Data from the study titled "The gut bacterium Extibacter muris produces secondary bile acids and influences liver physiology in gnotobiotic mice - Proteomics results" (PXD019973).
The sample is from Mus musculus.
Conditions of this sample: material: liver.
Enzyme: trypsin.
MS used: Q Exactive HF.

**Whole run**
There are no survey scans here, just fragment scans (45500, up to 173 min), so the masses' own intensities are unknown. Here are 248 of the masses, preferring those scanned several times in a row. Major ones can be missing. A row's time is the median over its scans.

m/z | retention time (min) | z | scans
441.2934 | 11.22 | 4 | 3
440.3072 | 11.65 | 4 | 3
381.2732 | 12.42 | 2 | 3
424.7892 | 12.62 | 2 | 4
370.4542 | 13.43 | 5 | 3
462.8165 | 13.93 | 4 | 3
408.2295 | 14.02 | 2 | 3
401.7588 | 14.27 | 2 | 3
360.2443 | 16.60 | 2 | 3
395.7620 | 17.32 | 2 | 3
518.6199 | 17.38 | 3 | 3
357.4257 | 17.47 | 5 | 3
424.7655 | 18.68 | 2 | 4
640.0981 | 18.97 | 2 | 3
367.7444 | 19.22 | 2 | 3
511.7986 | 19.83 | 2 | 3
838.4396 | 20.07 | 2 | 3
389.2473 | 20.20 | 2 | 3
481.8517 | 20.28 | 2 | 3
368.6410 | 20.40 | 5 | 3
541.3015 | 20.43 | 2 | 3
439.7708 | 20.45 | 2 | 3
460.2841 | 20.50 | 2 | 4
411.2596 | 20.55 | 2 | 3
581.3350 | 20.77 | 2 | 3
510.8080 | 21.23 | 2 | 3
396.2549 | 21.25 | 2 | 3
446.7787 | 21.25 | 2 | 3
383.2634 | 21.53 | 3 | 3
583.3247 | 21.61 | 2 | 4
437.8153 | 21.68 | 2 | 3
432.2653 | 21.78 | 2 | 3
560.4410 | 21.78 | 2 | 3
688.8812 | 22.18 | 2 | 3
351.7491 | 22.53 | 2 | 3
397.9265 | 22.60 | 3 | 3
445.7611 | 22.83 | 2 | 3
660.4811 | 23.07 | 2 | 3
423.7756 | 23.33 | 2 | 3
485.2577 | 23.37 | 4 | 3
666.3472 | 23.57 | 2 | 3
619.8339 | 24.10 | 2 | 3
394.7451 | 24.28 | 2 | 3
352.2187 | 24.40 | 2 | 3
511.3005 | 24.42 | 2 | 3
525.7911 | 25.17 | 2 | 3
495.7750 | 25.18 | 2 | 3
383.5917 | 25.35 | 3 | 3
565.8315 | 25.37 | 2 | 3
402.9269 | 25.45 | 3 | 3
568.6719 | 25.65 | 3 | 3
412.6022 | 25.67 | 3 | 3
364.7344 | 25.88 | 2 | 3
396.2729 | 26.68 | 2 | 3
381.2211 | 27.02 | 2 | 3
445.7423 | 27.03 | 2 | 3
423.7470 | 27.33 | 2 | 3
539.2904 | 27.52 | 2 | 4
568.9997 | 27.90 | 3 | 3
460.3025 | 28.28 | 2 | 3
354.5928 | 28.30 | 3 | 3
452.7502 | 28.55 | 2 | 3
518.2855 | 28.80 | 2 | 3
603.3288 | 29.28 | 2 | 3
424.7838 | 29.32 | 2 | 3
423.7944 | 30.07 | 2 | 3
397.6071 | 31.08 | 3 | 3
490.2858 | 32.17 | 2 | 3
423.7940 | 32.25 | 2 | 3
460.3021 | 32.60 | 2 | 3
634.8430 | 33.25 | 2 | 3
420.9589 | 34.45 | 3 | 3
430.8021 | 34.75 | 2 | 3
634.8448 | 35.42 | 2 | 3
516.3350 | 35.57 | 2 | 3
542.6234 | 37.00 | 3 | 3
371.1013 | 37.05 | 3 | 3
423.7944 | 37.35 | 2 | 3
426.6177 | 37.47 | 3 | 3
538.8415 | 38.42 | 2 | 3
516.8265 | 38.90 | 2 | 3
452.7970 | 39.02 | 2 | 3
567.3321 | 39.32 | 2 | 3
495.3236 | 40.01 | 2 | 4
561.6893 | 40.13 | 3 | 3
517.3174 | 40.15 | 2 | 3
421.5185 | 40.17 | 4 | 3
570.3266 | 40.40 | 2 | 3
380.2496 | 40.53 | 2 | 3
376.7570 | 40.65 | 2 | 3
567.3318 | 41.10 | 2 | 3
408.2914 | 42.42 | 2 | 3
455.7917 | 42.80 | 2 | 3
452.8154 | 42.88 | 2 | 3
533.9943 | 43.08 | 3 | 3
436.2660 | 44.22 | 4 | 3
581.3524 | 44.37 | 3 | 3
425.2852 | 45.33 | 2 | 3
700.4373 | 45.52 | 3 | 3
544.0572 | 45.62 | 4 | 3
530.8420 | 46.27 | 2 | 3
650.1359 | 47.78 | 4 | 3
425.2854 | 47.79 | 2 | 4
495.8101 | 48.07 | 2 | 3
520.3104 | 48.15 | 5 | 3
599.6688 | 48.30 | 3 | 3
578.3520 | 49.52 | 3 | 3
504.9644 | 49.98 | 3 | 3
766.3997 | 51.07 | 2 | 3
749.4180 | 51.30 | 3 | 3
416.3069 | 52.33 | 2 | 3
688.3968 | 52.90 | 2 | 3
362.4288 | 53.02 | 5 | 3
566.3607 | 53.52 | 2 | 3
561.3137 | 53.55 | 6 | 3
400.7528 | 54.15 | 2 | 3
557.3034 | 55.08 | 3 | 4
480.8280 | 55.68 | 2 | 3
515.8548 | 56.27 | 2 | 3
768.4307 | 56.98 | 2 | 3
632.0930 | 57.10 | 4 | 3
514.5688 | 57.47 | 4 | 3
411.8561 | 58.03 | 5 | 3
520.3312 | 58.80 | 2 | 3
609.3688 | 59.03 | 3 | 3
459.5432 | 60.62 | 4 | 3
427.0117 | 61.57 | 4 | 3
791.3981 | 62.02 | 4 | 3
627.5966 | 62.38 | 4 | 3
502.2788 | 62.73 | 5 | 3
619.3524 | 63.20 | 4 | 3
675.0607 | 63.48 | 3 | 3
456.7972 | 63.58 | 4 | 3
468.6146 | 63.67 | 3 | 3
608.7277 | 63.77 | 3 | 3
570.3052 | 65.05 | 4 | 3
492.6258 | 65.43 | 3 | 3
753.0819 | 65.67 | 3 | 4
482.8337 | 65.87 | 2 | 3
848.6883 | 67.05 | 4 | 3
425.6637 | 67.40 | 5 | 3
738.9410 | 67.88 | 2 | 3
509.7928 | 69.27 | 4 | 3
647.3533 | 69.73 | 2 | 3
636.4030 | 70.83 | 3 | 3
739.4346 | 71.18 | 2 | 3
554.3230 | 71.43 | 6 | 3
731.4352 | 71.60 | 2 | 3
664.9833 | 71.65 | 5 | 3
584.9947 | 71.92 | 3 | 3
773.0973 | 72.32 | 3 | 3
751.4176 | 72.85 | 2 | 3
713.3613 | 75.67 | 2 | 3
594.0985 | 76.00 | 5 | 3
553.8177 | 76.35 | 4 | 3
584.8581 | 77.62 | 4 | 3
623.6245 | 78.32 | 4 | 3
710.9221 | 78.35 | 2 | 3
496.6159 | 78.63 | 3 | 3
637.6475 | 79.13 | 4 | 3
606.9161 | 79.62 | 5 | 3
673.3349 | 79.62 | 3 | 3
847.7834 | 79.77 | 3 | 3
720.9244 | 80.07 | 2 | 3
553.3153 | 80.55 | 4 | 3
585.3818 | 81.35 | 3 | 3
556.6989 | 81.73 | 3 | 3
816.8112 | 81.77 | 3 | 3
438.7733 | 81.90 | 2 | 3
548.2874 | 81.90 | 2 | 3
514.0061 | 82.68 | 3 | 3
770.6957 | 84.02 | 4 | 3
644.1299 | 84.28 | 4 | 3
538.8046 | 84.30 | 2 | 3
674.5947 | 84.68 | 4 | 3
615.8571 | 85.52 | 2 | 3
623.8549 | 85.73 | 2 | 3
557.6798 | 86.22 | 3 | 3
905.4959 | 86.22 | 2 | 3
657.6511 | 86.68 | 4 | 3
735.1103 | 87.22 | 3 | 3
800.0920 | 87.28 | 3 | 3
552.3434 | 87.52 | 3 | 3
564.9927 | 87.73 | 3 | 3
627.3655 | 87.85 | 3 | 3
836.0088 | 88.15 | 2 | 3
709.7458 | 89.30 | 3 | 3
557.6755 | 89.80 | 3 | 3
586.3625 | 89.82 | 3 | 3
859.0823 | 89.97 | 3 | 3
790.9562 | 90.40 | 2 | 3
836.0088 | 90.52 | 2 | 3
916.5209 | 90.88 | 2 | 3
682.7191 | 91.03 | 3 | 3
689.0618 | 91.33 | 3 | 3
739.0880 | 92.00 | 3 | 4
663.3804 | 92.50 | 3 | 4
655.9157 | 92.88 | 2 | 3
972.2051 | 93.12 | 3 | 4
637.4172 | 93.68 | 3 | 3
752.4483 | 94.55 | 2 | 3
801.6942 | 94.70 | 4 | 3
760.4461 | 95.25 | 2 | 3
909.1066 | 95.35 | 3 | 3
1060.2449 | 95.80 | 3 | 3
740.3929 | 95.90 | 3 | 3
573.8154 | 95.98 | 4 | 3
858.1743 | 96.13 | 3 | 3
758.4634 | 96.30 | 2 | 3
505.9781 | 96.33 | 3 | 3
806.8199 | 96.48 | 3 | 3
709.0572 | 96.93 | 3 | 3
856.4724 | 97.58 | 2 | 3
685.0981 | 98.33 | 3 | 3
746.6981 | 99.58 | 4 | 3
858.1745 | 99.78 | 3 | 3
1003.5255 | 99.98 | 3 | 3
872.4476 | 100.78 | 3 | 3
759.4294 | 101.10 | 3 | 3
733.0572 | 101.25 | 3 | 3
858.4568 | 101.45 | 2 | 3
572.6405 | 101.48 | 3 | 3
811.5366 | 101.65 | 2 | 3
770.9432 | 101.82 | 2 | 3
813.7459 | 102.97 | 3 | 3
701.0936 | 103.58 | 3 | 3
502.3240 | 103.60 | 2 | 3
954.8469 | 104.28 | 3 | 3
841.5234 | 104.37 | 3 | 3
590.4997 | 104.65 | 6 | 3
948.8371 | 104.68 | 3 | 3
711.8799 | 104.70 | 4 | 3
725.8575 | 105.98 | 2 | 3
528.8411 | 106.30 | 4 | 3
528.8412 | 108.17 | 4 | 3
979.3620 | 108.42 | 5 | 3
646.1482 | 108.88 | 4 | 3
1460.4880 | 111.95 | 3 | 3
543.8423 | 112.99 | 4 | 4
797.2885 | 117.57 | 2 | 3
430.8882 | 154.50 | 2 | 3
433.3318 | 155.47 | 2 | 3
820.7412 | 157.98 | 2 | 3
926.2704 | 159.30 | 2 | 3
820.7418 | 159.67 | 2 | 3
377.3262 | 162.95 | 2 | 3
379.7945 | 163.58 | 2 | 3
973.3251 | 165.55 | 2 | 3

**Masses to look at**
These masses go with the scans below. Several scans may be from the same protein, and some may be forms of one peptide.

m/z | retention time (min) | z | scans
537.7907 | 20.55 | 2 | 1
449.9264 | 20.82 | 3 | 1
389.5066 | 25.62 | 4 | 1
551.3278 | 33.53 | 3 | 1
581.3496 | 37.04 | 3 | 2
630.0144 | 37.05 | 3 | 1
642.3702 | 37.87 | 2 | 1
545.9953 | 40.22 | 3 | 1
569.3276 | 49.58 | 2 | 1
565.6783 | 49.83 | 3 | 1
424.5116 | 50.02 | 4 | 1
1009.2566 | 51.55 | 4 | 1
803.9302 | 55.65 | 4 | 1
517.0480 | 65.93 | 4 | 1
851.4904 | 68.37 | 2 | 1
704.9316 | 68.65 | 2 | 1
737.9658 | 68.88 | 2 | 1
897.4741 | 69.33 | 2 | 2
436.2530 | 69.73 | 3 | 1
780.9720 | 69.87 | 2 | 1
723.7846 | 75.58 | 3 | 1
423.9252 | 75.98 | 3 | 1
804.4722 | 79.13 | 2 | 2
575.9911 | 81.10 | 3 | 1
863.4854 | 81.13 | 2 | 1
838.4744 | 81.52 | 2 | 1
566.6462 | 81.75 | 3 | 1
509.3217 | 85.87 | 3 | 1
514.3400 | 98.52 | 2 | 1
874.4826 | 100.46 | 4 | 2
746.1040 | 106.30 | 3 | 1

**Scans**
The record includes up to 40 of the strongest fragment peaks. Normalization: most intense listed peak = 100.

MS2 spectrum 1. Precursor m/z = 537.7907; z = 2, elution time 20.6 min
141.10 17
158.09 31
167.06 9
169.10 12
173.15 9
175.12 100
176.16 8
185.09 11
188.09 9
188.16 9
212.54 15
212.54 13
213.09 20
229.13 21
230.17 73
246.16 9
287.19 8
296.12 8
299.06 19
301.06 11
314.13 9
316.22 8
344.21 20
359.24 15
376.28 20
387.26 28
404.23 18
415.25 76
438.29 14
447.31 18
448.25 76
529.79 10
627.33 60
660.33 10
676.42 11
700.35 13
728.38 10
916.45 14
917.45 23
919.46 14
Leading candidate: [TMT6plex]-GGAPDTTAR
Certainty: 99%
Interpreted peaks:
y1 175.12
y2 246.16
y4 448.25
y6 660.33
b1 287.19
b2 344.21
b3 415.25
b5 627.33
b6 728.38
y1-NH3 158.09
y2-NH3 229.13
a2 316.22
a3 387.26
internal AP-CO 141.10
internal AP 169.10
internal PD-CO 185.09
internal PD 213.09
internal PDT-H2O 296.12
internal PDT 314.13
intact tag 230.17

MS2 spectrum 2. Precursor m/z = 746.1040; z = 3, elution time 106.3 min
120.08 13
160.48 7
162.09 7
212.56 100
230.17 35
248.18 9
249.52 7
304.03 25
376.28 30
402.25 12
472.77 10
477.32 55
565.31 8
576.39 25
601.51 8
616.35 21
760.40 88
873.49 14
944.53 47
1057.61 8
Leading candidate: [TMT6plex]-TAVDSGIALLTNFQVTK[TMT6plex]
Certainty: 99%
Interpreted peaks:
y1 376.28
y2 477.32
y3 576.39
b2 402.25
b4 616.35
b6 760.40
b7 873.49
b8 944.53
b9 1057.61
F immonium 120.08
intact tag 230.17

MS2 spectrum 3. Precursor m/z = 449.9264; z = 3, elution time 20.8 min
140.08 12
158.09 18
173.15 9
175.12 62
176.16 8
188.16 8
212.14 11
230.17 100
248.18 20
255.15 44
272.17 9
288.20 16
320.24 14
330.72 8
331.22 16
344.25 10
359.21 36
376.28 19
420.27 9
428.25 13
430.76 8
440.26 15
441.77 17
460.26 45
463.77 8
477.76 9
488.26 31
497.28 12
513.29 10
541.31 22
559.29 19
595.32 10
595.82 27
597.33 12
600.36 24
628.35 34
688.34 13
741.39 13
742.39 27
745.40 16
Leading candidate: [TMT6plex]-EEAEQK[TMT6plex]R
Certainty: 90%
Interpreted peaks:
y1 175.12
y3++ 330.72
y5++ 430.76
b1 359.21
b2 488.26
b3 559.29
b4 688.34
y1-NH3 158.09
a1 331.22
a2 460.26
intact tag 230.17

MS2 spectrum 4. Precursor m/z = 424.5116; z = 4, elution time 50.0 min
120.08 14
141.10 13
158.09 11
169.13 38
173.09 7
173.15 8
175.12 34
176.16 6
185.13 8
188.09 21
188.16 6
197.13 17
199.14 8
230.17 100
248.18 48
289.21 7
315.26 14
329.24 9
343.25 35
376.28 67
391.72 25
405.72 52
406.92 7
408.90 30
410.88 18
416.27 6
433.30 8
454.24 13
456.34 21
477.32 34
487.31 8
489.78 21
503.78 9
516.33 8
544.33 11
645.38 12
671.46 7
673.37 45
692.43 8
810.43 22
Leading candidate: [TMT6plex]-VSQEHPVVLTK[TMT6plex]
Certainty: 99%
Interpreted peaks:
y1 376.28
y2 477.32
b1 329.24
b2 416.27
b3 544.33
b4 673.37
b5 810.43
b5++ 405.72
b6++ 454.24
b7++ 503.78
y4-H2O 671.46
a3 516.33
a4 645.38
intact tag 230.17

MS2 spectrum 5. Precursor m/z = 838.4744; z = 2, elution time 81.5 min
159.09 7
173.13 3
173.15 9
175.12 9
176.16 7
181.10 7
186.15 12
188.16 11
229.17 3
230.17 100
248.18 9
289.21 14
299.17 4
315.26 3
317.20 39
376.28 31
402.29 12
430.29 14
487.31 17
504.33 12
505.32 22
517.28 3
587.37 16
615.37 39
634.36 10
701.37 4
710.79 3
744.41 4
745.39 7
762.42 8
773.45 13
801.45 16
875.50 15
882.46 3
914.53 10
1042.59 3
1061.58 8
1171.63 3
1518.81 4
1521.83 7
Leading candidate: [TMT6plex]-SLGQWLQEEK[TMT6plex]
Certainty: 99%
Interpreted peaks:
y1 376.28
y2 505.32
y3 634.36
y4 762.42
y5 875.50
y6 1061.58
b1 317.20
b2 430.29
b3 487.31
b4 615.37
b5 801.45
b6 914.53
b7 1042.59
b8 1171.63
y4-H2O 744.41
y4-NH3 745.39
a1 289.21
a2 402.29
a4 587.37
a5 773.45
internal LGQ 299.17
W immonium 159.09
intact tag 230.17

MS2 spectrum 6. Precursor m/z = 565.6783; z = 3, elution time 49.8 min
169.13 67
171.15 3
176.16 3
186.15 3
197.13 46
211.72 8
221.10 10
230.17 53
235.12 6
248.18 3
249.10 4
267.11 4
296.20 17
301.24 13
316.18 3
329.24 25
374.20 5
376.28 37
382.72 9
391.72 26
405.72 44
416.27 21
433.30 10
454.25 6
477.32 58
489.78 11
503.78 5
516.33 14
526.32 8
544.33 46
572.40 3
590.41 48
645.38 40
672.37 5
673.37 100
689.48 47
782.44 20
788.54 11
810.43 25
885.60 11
The same neutral mass as scan 4, at another charge and at about the same time. Shared peaks include scan 4's b3, b4, b5, b5++, b6++, b7++, y1 and y2.
Leading candidate: [TMT6plex]-VSQEHPVVLTK[TMT6plex]
Certainty: 99%
Interpreted peaks:
y1 376.28
y2 477.32
y3 590.41
y4 689.48
y5 788.54
y6 885.60
b1 329.24
b2 416.27
b3 544.33
b4 673.37
b5 810.43
b5++ 405.72
b6++ 454.25
b7++ 503.78
y3-H2O 572.40
b3-H2O 526.32
a1 301.24
a3 516.33
a4 645.38
a5 782.44
internal PV-CO 169.13
internal PV 197.13
internal HP 235.12
internal EH-H2O 249.10
internal EH 267.11
internal PVV 296.20
intact tag 230.17

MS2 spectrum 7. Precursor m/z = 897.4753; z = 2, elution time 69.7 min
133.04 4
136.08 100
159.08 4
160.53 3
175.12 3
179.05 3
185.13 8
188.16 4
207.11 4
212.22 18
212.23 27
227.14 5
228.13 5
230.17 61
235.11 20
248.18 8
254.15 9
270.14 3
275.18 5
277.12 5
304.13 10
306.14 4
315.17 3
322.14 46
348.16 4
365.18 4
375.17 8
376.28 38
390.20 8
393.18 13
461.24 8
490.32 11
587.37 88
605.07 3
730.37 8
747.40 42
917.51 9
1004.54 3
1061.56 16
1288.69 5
Leading candidate: SAYALGGLGSGIC[Carbamidomethyl]PNK[TMT6plex]
Certainty: 99%
Interpreted peaks:
y1 376.28
y2 490.32
y3 587.37
y4 747.40
y6 917.51
y7 1004.54
y8 1061.56
y11 1288.69
b2 159.08
b3 322.14
b4 393.18
y4-NH3 730.37
b3-H2O 304.13
b4-H2O 375.17
a4 365.18
internal AL 185.13
internal AY-CO 207.11
internal LGG 228.13
internal AY 235.11
internal AYA 306.14
internal GLGS 315.17
C(cam) immonium 133.04
Y immonium 136.08
intact tag 230.17

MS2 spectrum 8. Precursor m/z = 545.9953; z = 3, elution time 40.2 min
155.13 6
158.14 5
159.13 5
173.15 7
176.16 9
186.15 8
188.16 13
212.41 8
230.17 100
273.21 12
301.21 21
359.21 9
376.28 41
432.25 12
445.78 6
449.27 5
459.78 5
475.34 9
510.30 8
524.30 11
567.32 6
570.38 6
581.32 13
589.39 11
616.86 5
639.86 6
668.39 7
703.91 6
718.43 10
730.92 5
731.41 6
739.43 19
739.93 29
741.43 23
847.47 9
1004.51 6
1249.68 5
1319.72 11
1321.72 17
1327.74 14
Leading candidate: [TMT6plex]-AMK[TMT6plex]EENVK[TMT6plex]
Certainty: 99%
Interpreted peaks:
y1 376.28
y2 475.34
y3 589.39
y4 718.43
y5 847.47
y7++ 668.39
b1 301.21
b2 432.25
b4++ 459.78
b5++ 524.30
b6++ 581.32
a1 273.21
intact tag 230.17

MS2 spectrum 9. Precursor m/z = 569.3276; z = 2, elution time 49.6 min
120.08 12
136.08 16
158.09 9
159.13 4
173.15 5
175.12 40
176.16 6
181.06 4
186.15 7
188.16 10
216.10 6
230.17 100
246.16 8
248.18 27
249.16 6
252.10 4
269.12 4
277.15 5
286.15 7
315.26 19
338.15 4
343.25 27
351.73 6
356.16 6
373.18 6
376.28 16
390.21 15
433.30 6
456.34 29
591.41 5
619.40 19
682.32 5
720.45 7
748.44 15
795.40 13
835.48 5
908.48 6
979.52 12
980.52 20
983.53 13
Leading candidate: [TMT6plex]-ILYESQR
Certainty: 99%
Interpreted peaks:
y1 175.12
y3 390.21
y5 682.32
y6 795.40
b1 343.25
b2 456.34
b3 619.40
b4 748.44
b5 835.48
y1-NH3 158.09
y2-NH3 286.15
y3-NH3 373.18
a1 315.26
a3 591.41
a4 720.45
internal SQ 216.10
internal LY-CO 249.16
internal LY 277.15
Y immonium 136.08
intact tag 230.17

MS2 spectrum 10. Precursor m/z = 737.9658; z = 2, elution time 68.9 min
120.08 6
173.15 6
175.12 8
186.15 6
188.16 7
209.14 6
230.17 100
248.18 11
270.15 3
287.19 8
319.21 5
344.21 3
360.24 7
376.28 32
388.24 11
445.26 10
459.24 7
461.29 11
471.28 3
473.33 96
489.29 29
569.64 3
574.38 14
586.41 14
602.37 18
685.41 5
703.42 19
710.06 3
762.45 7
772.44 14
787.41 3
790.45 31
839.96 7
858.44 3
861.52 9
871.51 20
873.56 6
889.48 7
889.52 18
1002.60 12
Leading candidate: [TMT6plex]-GTTITSVLPK[TMT6plex]
Certainty: 99%
Interpreted peaks:
y1 376.28
y2 473.33
y3 586.41
y6 873.56
b1 287.19
b2 388.24
b3 489.29
b4 602.37
b5 703.42
b6 790.45
b7 889.52
b8 1002.60
b3-H2O 471.28
b5-H2O 685.41
b6-H2O 772.44
b7-H2O 871.51
a2 360.24
a3 461.29
a4 574.38
a6 762.45
a7 861.52
intact tag 230.17

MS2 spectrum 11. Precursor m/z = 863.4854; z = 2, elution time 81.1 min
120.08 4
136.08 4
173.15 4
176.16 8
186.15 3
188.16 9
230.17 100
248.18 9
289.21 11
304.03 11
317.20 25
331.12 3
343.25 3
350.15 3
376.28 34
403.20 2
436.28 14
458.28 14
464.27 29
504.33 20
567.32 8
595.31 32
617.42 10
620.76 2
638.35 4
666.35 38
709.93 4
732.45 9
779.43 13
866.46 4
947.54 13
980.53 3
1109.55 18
Leading candidate: [TMT6plex]-SFMALSQDIQK[TMT6plex]
Certainty: 99%
Interpreted peaks:
y1 376.28
y2 504.33
y3 617.42
y4 732.45
y6 947.54
b1 317.20
b2 464.27
b3 595.31
b4 666.35
b5 779.43
b6 866.46
b8 1109.55
a1 289.21
a2 436.28
a3 567.32
a4 638.35
internal SQD 331.12
internal FMA 350.15
internal MALS 403.20
F immonium 120.08
intact tag 230.17

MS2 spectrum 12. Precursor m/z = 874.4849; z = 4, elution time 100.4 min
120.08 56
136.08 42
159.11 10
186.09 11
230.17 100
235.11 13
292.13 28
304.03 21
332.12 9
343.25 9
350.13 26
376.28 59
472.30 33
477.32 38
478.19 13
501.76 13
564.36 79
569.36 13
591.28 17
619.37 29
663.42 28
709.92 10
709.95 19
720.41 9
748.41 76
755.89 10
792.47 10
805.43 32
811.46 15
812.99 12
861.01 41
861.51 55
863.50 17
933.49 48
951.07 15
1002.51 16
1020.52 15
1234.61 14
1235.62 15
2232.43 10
Leading candidate: [TMT6plex]-IEFEGQSVDFVDPNK[TMT6plex]QNLIAEVSTK[TMT6plex]
Certainty: 90%
Interpreted peaks:
y1 376.28
y2 477.32
y3 564.36
y4 663.42
y5 792.47
y6 863.50
b1 343.25
b2 472.30
b3 619.37
b4 748.41
b5 805.43
b6 933.49
b7 1020.52
b9 1234.61
b7-H2O 1002.51
a4 720.41
internal GQ 186.09
internal PNK[TMT6plex] 569.36
internal PNK[TMT6plex]QN 811.46
F immonium 120.08
intact tag 230.17
b9 13C 1235.62

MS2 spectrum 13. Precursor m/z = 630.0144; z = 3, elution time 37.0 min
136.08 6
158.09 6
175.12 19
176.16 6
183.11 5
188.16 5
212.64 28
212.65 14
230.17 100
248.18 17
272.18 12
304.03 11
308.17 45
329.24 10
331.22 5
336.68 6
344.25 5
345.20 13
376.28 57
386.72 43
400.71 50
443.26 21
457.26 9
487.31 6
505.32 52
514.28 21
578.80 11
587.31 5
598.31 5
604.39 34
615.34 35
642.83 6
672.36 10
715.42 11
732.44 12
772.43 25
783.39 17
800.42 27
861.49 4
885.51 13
Leading candidate: [TMT6plex]-RGGDGQINEQVEK[TMT6plex]
Certainty: 99%
Interpreted peaks:
y1 376.28
y2 505.32
y3 604.39
y4 732.44
y5 861.49
b4 615.34
b4++ 308.17
b5 672.36
b5++ 336.68
b6 800.42
b6++ 400.71
b7++ 457.26
b8++ 514.28
b9++ 578.80
b10++ 642.83
y2-H2O 487.31
y4-NH3 715.42
b4-NH3 598.31
b6-NH3 783.39
a6 772.43
intact tag 230.17

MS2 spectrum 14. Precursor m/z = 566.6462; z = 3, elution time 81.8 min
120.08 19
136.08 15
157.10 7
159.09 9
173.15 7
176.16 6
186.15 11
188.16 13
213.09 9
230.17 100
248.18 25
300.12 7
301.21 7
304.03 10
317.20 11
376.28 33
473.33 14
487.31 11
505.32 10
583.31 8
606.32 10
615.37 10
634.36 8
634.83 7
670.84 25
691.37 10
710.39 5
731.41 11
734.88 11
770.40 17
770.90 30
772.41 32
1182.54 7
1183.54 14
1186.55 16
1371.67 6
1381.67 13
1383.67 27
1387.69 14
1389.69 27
Relative to scan 5, this peptide measures about 21.98 Da heavier. Shared peaks include that scan's b1, b3, b4, y1 and y2.
Leading candidate: [TMT6plex]-SLGQWLQEEK[TMT6plex] and a sodium ion in place of a proton (+21.982 Da), position not fixed by the fragments
Certainty: 90%
Interpreted peaks:
y1 376.28
y2 505.32
y7++ 606.32
y8++ 634.83
y9++ 691.37
b1 317.20
b3 487.31
b4 615.37
W immonium 159.09
intact tag 230.17

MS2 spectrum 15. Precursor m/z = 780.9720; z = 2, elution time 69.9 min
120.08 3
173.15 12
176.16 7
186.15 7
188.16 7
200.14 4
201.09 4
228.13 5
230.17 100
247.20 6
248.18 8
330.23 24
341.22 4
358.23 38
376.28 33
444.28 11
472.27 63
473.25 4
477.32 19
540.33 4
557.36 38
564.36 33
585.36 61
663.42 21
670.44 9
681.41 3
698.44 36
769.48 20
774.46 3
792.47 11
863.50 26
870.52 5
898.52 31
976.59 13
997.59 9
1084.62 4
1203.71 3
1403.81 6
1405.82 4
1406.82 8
Relative to scan 12, the neutral mass is about 1933.98 Da lighter. Shared peaks include that scan's y1, y2, y3, y4, y5 and y6.
Leading candidate: [TMT6plex]-QNLIAEVSTK[TMT6plex]
Certainty: 99%
Interpreted peaks:
y1 376.28
y2 477.32
y3 564.36
y4 663.42
y5 792.47
y6 863.50
y7 976.59
y9 1203.71
b1 358.23
b2 472.27
b3 585.36
b4 698.44
b5 769.48
b6 898.52
b7 997.59
b8 1084.62
y5-H2O 774.46
b4-NH3 681.41
a1 330.23
a2 444.28
a3 557.36
a4 670.44
a6 870.52
internal NL-CO 200.14
internal AE 201.09
internal NL 228.13
internal NLI 341.22
intact tag 230.17

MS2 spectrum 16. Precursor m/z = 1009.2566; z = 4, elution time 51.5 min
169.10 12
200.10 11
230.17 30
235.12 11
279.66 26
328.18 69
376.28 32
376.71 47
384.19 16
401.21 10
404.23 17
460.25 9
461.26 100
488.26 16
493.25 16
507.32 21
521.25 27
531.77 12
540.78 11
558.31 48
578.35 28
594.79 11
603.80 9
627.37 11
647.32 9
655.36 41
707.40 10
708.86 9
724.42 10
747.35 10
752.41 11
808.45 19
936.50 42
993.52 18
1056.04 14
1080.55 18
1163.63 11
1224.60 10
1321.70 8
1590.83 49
Leading candidate: [TMT6plex]-SSGPPPPSGSSGSEAAAGAAAPASQHPATGTGAVQTEAMK[TMT6plex]
Certainty: 90%
Interpreted peaks:
y1 376.28
y2 507.32
y3 578.35
y4 707.40
y5 808.45
y9 1163.63
y11 1321.70
y14 1590.83
y19++ 1056.04
b2 404.23
b3 461.26
b4 558.31
b5 655.36
b6 752.41
b8 936.50
b9 993.52
b10 1080.55
b12 1224.60
a5 627.37
a6 724.42
internal AP 169.10
internal AAG 200.10
internal HP 235.12
internal PASQ 384.19
internal PASQH 521.25
intact tag 230.17

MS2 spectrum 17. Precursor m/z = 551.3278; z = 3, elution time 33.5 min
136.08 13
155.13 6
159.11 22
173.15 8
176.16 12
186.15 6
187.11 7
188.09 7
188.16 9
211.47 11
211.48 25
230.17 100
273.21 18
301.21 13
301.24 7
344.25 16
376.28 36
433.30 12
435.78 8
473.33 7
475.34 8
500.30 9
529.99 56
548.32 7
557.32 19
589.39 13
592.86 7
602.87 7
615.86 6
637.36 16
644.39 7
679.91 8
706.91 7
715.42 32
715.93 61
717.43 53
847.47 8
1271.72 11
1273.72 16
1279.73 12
Against scan 8, this peptide measures about 16.00 Da heavier. The peaks in common include that scan's b1, y1, y2, y3 and y5.
Leading candidate: [TMT6plex]-AM[Oxidation]K[TMT6plex]EENVK[TMT6plex]
Certainty: 90%
Interpreted peaks:
y1 376.28
y2 475.34
y3 589.39
y5 847.47
y6++ 602.87
b1 301.21
a1 273.21
precursor-CH4SO+++ 529.99
intact tag 230.17

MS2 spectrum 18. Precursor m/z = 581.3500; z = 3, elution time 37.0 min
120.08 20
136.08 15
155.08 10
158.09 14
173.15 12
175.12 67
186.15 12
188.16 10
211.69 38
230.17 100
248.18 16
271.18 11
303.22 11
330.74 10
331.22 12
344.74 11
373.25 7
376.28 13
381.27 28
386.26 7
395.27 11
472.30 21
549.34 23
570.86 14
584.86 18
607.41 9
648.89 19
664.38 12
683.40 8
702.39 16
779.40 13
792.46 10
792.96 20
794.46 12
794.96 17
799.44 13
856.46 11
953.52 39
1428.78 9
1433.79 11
Leading candidate: [TMT6plex]-TK[TMT6plex]TPGPGAQSALR
Certainty: 99%
Interpreted peaks:
y1 175.12
y7 702.39
y8 799.44
y9 856.46
y10 953.52
b1 331.22
b2++ 344.74
b3++ 395.27
b5++ 472.30
b7++ 549.34
b8++ 584.86
b9++ 648.89
y1-NH3 158.09
y2-NH3 271.18
b3-H2O++ 386.26
b10-H2O++ 683.40
a1 303.22
internal PG 155.08
intact tag 230.17

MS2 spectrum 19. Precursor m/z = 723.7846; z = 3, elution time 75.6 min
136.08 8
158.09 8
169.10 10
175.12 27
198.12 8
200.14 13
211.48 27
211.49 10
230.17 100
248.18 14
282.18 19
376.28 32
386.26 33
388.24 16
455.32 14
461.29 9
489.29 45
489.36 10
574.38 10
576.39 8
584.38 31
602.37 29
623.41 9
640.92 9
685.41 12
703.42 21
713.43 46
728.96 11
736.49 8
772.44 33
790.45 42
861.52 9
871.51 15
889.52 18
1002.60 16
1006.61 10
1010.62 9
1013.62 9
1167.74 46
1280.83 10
Compared with scan 10, this peptide measures about 694.41 Da heavier. The peaks in common include that scan's b2, b3, b4, b5, b6, b7 and b8. Shifted by that mass: that scan's y2 to 1167.74 (y9 here), y3 to 1280.83 (y10 here).
Leading candidate: [TMT6plex]-GTTITSVLPK[TMT6plex]PALVASR
Certainty: 99%
Interpreted peaks:
y1 175.12
y7 713.43
y9 1167.74
y9++ 584.38
y10 1280.83
y10++ 640.92
b2 388.24
b3 489.29
b4 602.37
b5 703.42
b6 790.45
b7 889.52
b8 1002.60
b10++ 728.96
y1-NH3 158.09
b5-H2O 685.41
b6-H2O 772.44
b7-H2O 871.51
a3 461.29
a4 574.38
a7 861.52
internal PA 169.10
internal PAL 282.18
internal PK[TMT6plex] 455.32
internal PK[TMT6plex]PA 623.41
internal PK[TMT6plex]PAL 736.49
intact tag 230.17

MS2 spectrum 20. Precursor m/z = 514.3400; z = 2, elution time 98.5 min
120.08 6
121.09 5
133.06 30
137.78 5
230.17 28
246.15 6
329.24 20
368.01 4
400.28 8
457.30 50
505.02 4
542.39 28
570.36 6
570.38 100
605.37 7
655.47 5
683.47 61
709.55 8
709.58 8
Leading candidate: [TMT6plex]-VAGLLVLN
Certainty: 99%
Interpreted peaks:
y1 133.06
y2 246.15
b1 329.24
b2 400.28
b3 457.30
b4 570.38
b5 683.47
a4 542.39
a5 655.47
intact tag 230.17

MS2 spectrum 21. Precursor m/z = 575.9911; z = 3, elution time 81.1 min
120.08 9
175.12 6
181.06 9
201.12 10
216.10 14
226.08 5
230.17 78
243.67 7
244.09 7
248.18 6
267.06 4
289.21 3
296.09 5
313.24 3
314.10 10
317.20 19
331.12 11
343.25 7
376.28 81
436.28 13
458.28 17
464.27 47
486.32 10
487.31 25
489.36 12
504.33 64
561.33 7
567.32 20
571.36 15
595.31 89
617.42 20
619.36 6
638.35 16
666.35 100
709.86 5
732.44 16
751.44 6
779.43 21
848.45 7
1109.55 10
Same neutral mass as scan 11, in a different charge state and at about the same time. The peaks in common include scan 11's b3, b4, b5, b8, y1, y2, y3 and y4.
Leading candidate: [TMT6plex]-SFMALSQDIQK[TMT6plex]
Certainty: 99%
Interpreted peaks:
y1 376.28
y2 504.33
y3 617.42
y4 732.44
b1 317.20
b2 464.27
b3 595.31
b4 666.35
b5 779.43
b8 1109.55
y2-H2O 486.32
y2-NH3 487.31
b6-H2O 848.45
a1 289.21
a2 436.28
a3 567.32
a4 638.35
a5 751.44
internal LS 201.12
internal SQ 216.10
internal QD 244.09
internal SQD 331.12
F immonium 120.08
intact tag 230.17

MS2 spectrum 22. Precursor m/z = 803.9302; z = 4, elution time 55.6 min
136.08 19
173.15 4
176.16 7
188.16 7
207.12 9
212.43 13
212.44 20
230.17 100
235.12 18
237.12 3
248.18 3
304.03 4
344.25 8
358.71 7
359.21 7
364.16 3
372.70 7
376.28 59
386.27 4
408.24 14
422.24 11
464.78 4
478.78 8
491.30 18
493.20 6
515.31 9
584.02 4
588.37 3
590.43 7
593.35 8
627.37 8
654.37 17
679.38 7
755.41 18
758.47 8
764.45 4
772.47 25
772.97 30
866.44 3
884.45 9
Leading candidate: [TMT6plex]-RPTC[Carbamidomethyl]VIMVK[TMT6plex]PHEEYQETYDK[TMT6plex] as its M+2 isotope
Certainty: 99%
Interpreted peaks:
y1 376.28
y2 491.30
y3 654.37
y4 755.41
y5 884.45
b1 386.27
b4++ 372.70
b5++ 422.24
b6++ 478.78
b9++ 772.47
b9+++ 515.31
b11+++ 593.35
b13+++ 679.38
y5-H2O 866.44
internal PH-CO 207.12
internal PH 235.12
internal PHE 364.16
internal PHEE 493.20
internal MVK[TMT6plex] 588.37
Y immonium 136.08
intact tag 230.17
b9++ 13C 772.97

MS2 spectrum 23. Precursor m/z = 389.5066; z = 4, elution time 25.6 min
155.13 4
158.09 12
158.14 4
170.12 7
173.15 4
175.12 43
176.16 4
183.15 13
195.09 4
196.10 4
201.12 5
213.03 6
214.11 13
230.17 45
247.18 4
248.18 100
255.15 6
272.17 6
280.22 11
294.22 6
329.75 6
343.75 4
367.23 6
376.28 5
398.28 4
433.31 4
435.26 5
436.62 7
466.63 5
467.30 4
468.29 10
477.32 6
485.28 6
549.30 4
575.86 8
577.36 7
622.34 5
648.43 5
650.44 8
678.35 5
Leading candidate: unidentified

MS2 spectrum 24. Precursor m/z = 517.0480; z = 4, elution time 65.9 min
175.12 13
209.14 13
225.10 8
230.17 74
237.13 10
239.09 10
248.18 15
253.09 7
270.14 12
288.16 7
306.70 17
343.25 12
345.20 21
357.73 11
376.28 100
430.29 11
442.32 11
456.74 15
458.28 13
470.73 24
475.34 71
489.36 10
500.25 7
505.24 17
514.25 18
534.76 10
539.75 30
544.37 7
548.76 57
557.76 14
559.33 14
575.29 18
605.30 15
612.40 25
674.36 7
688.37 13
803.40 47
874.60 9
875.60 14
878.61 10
Leading candidate: [TMT6plex]-DLTEDHSSLLLHVK[TMT6plex]
Certainty: 99%
Interpreted peaks:
y1 376.28
y2 475.34
y3 612.40
y3++ 306.70
b1 345.20
b2 458.28
b3 559.33
b4 688.37
b5 803.40
b6++ 470.73
b7++ 514.25
b8++ 557.76
b7-H2O++ 505.24
b8-H2O++ 548.76
b9-H2O++ 605.30
a2 430.29
internal HV-CO 209.14
internal HS 225.10
internal HV 237.13
internal DH 253.09
internal SSL-H2O 270.14
internal SSL 288.16
intact tag 230.17

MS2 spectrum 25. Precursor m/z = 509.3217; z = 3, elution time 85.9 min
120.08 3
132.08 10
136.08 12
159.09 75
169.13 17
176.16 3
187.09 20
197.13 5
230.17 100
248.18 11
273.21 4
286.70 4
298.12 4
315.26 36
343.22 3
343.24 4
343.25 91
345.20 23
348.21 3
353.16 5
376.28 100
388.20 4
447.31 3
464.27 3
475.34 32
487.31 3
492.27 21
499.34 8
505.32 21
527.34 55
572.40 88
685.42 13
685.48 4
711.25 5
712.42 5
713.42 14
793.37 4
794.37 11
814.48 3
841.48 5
Leading candidate: [TMT6plex]-IPSWQIPVK[TMT6plex]
Certainty: 99%
Interpreted peaks:
y1 376.28
y2 475.34
y3 572.40
y3++ 286.70
y4 685.48
y4++ 343.24
b1 343.25
b3 527.34
b4 713.42
b5 841.48
a1 315.26
a3 499.34
a4 685.42
internal PV-CO 169.13
internal PV 197.13
W immonium 159.09
intact tag 230.17

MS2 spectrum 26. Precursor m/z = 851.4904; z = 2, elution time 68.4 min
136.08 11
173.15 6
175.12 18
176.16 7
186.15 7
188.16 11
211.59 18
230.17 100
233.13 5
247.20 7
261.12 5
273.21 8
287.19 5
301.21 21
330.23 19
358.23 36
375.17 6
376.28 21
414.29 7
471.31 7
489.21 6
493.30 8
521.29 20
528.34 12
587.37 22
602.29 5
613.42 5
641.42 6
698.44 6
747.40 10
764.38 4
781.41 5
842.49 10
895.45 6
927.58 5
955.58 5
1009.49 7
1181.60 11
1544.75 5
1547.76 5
Against scan 7, this peptide measures about 91.97 Da lighter. Shared peaks include that scan's y1, y3 and y4. Moved by the same mass: that scan's b4 to 301.21 (b1 here).
Leading candidate: [TMT6plex]-ALGGLGSGIC[Carbamidomethyl]PNK[TMT6plex]
Certainty: 99%
Interpreted peaks:
y1 376.28
y3 587.37
y4 747.40
b1 301.21
b2 414.29
b3 471.31
b4 528.34
b5 641.42
b6 698.44
b8 842.49
b9 955.58
a1 273.21
a5 613.42
a9 927.58
intact tag 230.17

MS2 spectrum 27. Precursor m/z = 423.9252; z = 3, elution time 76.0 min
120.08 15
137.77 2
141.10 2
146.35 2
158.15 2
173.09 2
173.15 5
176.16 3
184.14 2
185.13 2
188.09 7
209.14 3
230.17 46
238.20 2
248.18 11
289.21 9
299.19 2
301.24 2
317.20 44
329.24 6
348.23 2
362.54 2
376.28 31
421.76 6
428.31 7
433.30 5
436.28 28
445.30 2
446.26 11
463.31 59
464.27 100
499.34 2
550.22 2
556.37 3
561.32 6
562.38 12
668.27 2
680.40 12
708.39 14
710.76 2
Leading candidate: [TMT6plex]-SFPFVSK[TMT6plex]
Certainty: 99%
Interpreted peaks:
y1 376.28
y2 463.31
y3 562.38
b1 317.20
b2 464.27
b3 561.32
b4 708.39
y2-H2O 445.30
b2-H2O 446.26
a1 289.21
a2 436.28
a4 680.40
F immonium 120.08
intact tag 230.17

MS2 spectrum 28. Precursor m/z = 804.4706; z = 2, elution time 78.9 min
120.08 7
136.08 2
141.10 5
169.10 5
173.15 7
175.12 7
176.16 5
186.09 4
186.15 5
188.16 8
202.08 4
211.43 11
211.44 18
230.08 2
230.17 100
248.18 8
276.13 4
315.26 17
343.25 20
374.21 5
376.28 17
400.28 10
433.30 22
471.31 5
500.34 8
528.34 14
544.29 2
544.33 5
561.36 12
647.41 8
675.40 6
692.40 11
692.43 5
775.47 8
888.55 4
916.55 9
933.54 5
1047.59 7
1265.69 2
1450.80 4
Leading candidate: [TMT6plex]-IGQFQLMQGK[TMT6plex]
Certainty: 99%
Interpreted peaks:
y1 376.28
y2 433.30
y3 561.36
y4 692.40
y6 933.54
y9 1265.69
b1 343.25
b2 400.28
b3 528.34
b4 675.40
b6 916.55
b7 1047.59
y3-NH3 544.33
a1 315.26
a3 500.34
a4 647.41
a6 888.55
internal GQ 186.09
internal QF 276.13
F immonium 120.08
intact tag 230.17

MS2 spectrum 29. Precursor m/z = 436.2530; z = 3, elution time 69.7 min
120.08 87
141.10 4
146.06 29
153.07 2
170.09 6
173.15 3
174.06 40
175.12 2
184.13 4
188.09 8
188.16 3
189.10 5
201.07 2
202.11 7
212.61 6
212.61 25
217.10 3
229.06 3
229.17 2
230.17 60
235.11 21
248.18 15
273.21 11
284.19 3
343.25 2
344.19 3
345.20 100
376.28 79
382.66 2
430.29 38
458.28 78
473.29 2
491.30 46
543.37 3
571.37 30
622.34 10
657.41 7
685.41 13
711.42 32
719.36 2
Leading candidate: [TMT6plex]-DILNMDK[TMT6plex]
Certainty: 99%
Interpreted peaks:
y1 376.28
y2 491.30
y3 622.34
b1 345.20
b2 458.28
b3 571.37
b4 685.41
y2-H2O 473.29
y4-NH3 719.36
a2 430.29
a3 543.37
a4 657.41
intact tag 230.17

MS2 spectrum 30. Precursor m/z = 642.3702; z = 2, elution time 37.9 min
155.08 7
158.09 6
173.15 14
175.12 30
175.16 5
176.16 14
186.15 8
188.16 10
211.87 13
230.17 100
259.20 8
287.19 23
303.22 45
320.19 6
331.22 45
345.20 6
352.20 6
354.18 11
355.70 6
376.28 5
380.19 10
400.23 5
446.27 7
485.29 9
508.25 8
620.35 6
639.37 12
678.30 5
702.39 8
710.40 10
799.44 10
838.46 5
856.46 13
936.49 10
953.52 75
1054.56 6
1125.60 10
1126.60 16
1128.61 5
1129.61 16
Relative to scan 18, this peptide measures about 458.30 Da lighter. Recurring here: scan 18's b1, y1, y7, y8, y9 and y10.
Leading candidate: [TMT6plex]-TPGPGAQSALR
Certainty: 99%
Interpreted peaks:
y1 175.12
y4 446.27
y7 702.39
y8 799.44
y8++ 400.23
y9 856.46
y10 953.52
b1 331.22
b3 485.29
b5 639.37
b6 710.40
b7 838.46
y1-NH3 158.09
y10-NH3 936.49
a1 303.22
internal PG 155.08
internal PGAQ 354.18
internal PGPGA 380.19
internal PGPGAQ 508.25
intact tag 230.17

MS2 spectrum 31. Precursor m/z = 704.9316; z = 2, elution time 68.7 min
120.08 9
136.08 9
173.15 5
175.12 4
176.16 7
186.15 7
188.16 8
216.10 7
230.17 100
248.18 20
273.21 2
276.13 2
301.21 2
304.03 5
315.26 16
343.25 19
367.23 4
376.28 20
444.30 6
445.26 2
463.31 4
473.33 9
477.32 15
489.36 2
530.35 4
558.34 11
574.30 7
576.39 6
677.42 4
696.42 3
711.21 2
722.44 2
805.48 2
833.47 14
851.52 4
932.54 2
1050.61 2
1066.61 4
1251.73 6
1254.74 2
Compared with scan 2, the neutral mass is about 827.44 Da lighter. The peaks in common include scan 2's y1, y2 and y3.
Leading candidate: [TMT6plex]-LTNFQVTK[TMT6plex]
Certainty: 99%
Interpreted peaks:
y1 376.28
y2 477.32
y3 576.39
y5 851.52
y7 1066.61
b1 343.25
b2 444.30
b3 558.34
b5 833.47
b6 932.54
a1 315.26
a3 530.35
a5 805.48
precursor-NH3++ 696.42
F immonium 120.08
intact tag 230.17

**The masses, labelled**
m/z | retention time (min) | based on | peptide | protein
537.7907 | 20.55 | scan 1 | [TMT6plex]-GGAPDTTAR | Cps1
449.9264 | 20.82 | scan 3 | [TMT6plex]-EEAEQK[TMT6plex]R | Caprin1
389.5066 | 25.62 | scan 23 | unknown | -
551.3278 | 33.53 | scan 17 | [TMT6plex]-AM[Oxidation]K[TMT6plex]EENVK[TMT6plex] | Cps1
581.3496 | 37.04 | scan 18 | [TMT6plex]-TK[TMT6plex]TPGPGAQSALR | Rps14
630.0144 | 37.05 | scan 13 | [TMT6plex]-RGGDGQINEQVEK[TMT6plex] | Pex14
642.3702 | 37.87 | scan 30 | [TMT6plex]-TPGPGAQSALR | Rps14
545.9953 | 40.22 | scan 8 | [TMT6plex]-AMK[TMT6plex]EENVK[TMT6plex] | Cps1
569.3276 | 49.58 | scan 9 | [TMT6plex]-ILYESQR | Bckdha
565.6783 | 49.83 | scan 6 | [TMT6plex]-VSQEHPVVLTK[TMT6plex] | Cps1
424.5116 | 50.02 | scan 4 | [TMT6plex]-VSQEHPVVLTK[TMT6plex] | Cps1
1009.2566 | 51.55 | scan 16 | [TMT6plex]-SSGPPPPSGSSGSEAAAGAAAPASQHPATGTGAVQTEAMK[TMT6plex] | Caprin1
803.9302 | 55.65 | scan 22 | [TMT6plex]-RPTC[Carbamidomethyl]VIMVK[TMT6plex]PHEEYQETYDK[TMT6plex] as its M+2 isotope | Nhp2
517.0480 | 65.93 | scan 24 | [TMT6plex]-DLTEDHSSLLLHVK[TMT6plex] | Asgr1
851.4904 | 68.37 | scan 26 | [TMT6plex]-ALGGLGSGIC[Carbamidomethyl]PNK[TMT6plex] | Cps1
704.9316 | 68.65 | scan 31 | [TMT6plex]-LTNFQVTK[TMT6plex] | Cps1
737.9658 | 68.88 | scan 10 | [TMT6plex]-GTTITSVLPK[TMT6plex] | Cps1
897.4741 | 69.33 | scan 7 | SAYALGGLGSGIC[Carbamidomethyl]PNK[TMT6plex] | Cps1
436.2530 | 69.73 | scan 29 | [TMT6plex]-DILNMDK[TMT6plex] | Cps1
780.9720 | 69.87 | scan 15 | [TMT6plex]-QNLIAEVSTK[TMT6plex] | Cps1
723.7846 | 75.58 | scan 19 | [TMT6plex]-GTTITSVLPK[TMT6plex]PALVASR | Cps1
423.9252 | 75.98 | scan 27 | [TMT6plex]-SFPFVSK[TMT6plex] | Cps1 (or a close relative)
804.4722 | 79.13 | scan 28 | [TMT6plex]-IGQFQLMQGK[TMT6plex] | Ivd
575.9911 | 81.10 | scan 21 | [TMT6plex]-SFMALSQDIQK[TMT6plex] | Caprin1
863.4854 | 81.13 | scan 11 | [TMT6plex]-SFMALSQDIQK[TMT6plex] | Caprin1
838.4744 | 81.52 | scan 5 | [TMT6plex]-SLGQWLQEEK[TMT6plex] | Cps1
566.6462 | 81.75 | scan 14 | [TMT6plex]-SLGQWLQEEK[TMT6plex] + a sodium ion in place of a proton (+21.982 Da) (site open) | Cps1
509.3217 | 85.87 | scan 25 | [TMT6plex]-IPSWQIPVK[TMT6plex] | Pex14
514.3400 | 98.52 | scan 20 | [TMT6plex]-VAGLLVLN | Cps1
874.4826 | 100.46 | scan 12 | [TMT6plex]-IEFEGQSVDFVDPNK[TMT6plex]QNLIAEVSTK[TMT6plex] | Cps1
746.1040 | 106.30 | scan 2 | [TMT6plex]-TAVDSGIALLTNFQVTK[TMT6plex] | Cps1

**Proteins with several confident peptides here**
- Scans 1, 2, 4, 5, 6, 7, 8, 10, 12, 14, 15, 17, 19, 20, 26, 27, 29 and 31: 15 peptides of Carbamoyl-phosphate synthase [ammonia], mitochondrial (Cps1, Q8C196). These scans cover residues 104-112, 128-135, 148-157, 183-207, 403-419, 451-458, 588-603, 883-889, 1158-1168, 1263-1269 and 1455-1471 of its 1500 residues. 1 of the peptides could also come from a close relative.
- Scans 3, 11, 16 and 21: 3 peptides of Caprin-1 (Caprin1, Q60865). These scans cover residues 14-53, 113-123 and 137-143 of its 707 residues.
- Scans 13 and 25: 2 peptides of Peroxisomal membrane protein PEX14 (Pex14, Q9R0A0). These scans cover residues 238-246 and 350-362 of its 376 residues.
- Scans 18 and 30: 2 peptides of Small ribosomal subunit protein uS11 (Rps14, P62264). These scans cover residues 105-117 of its 151 residues.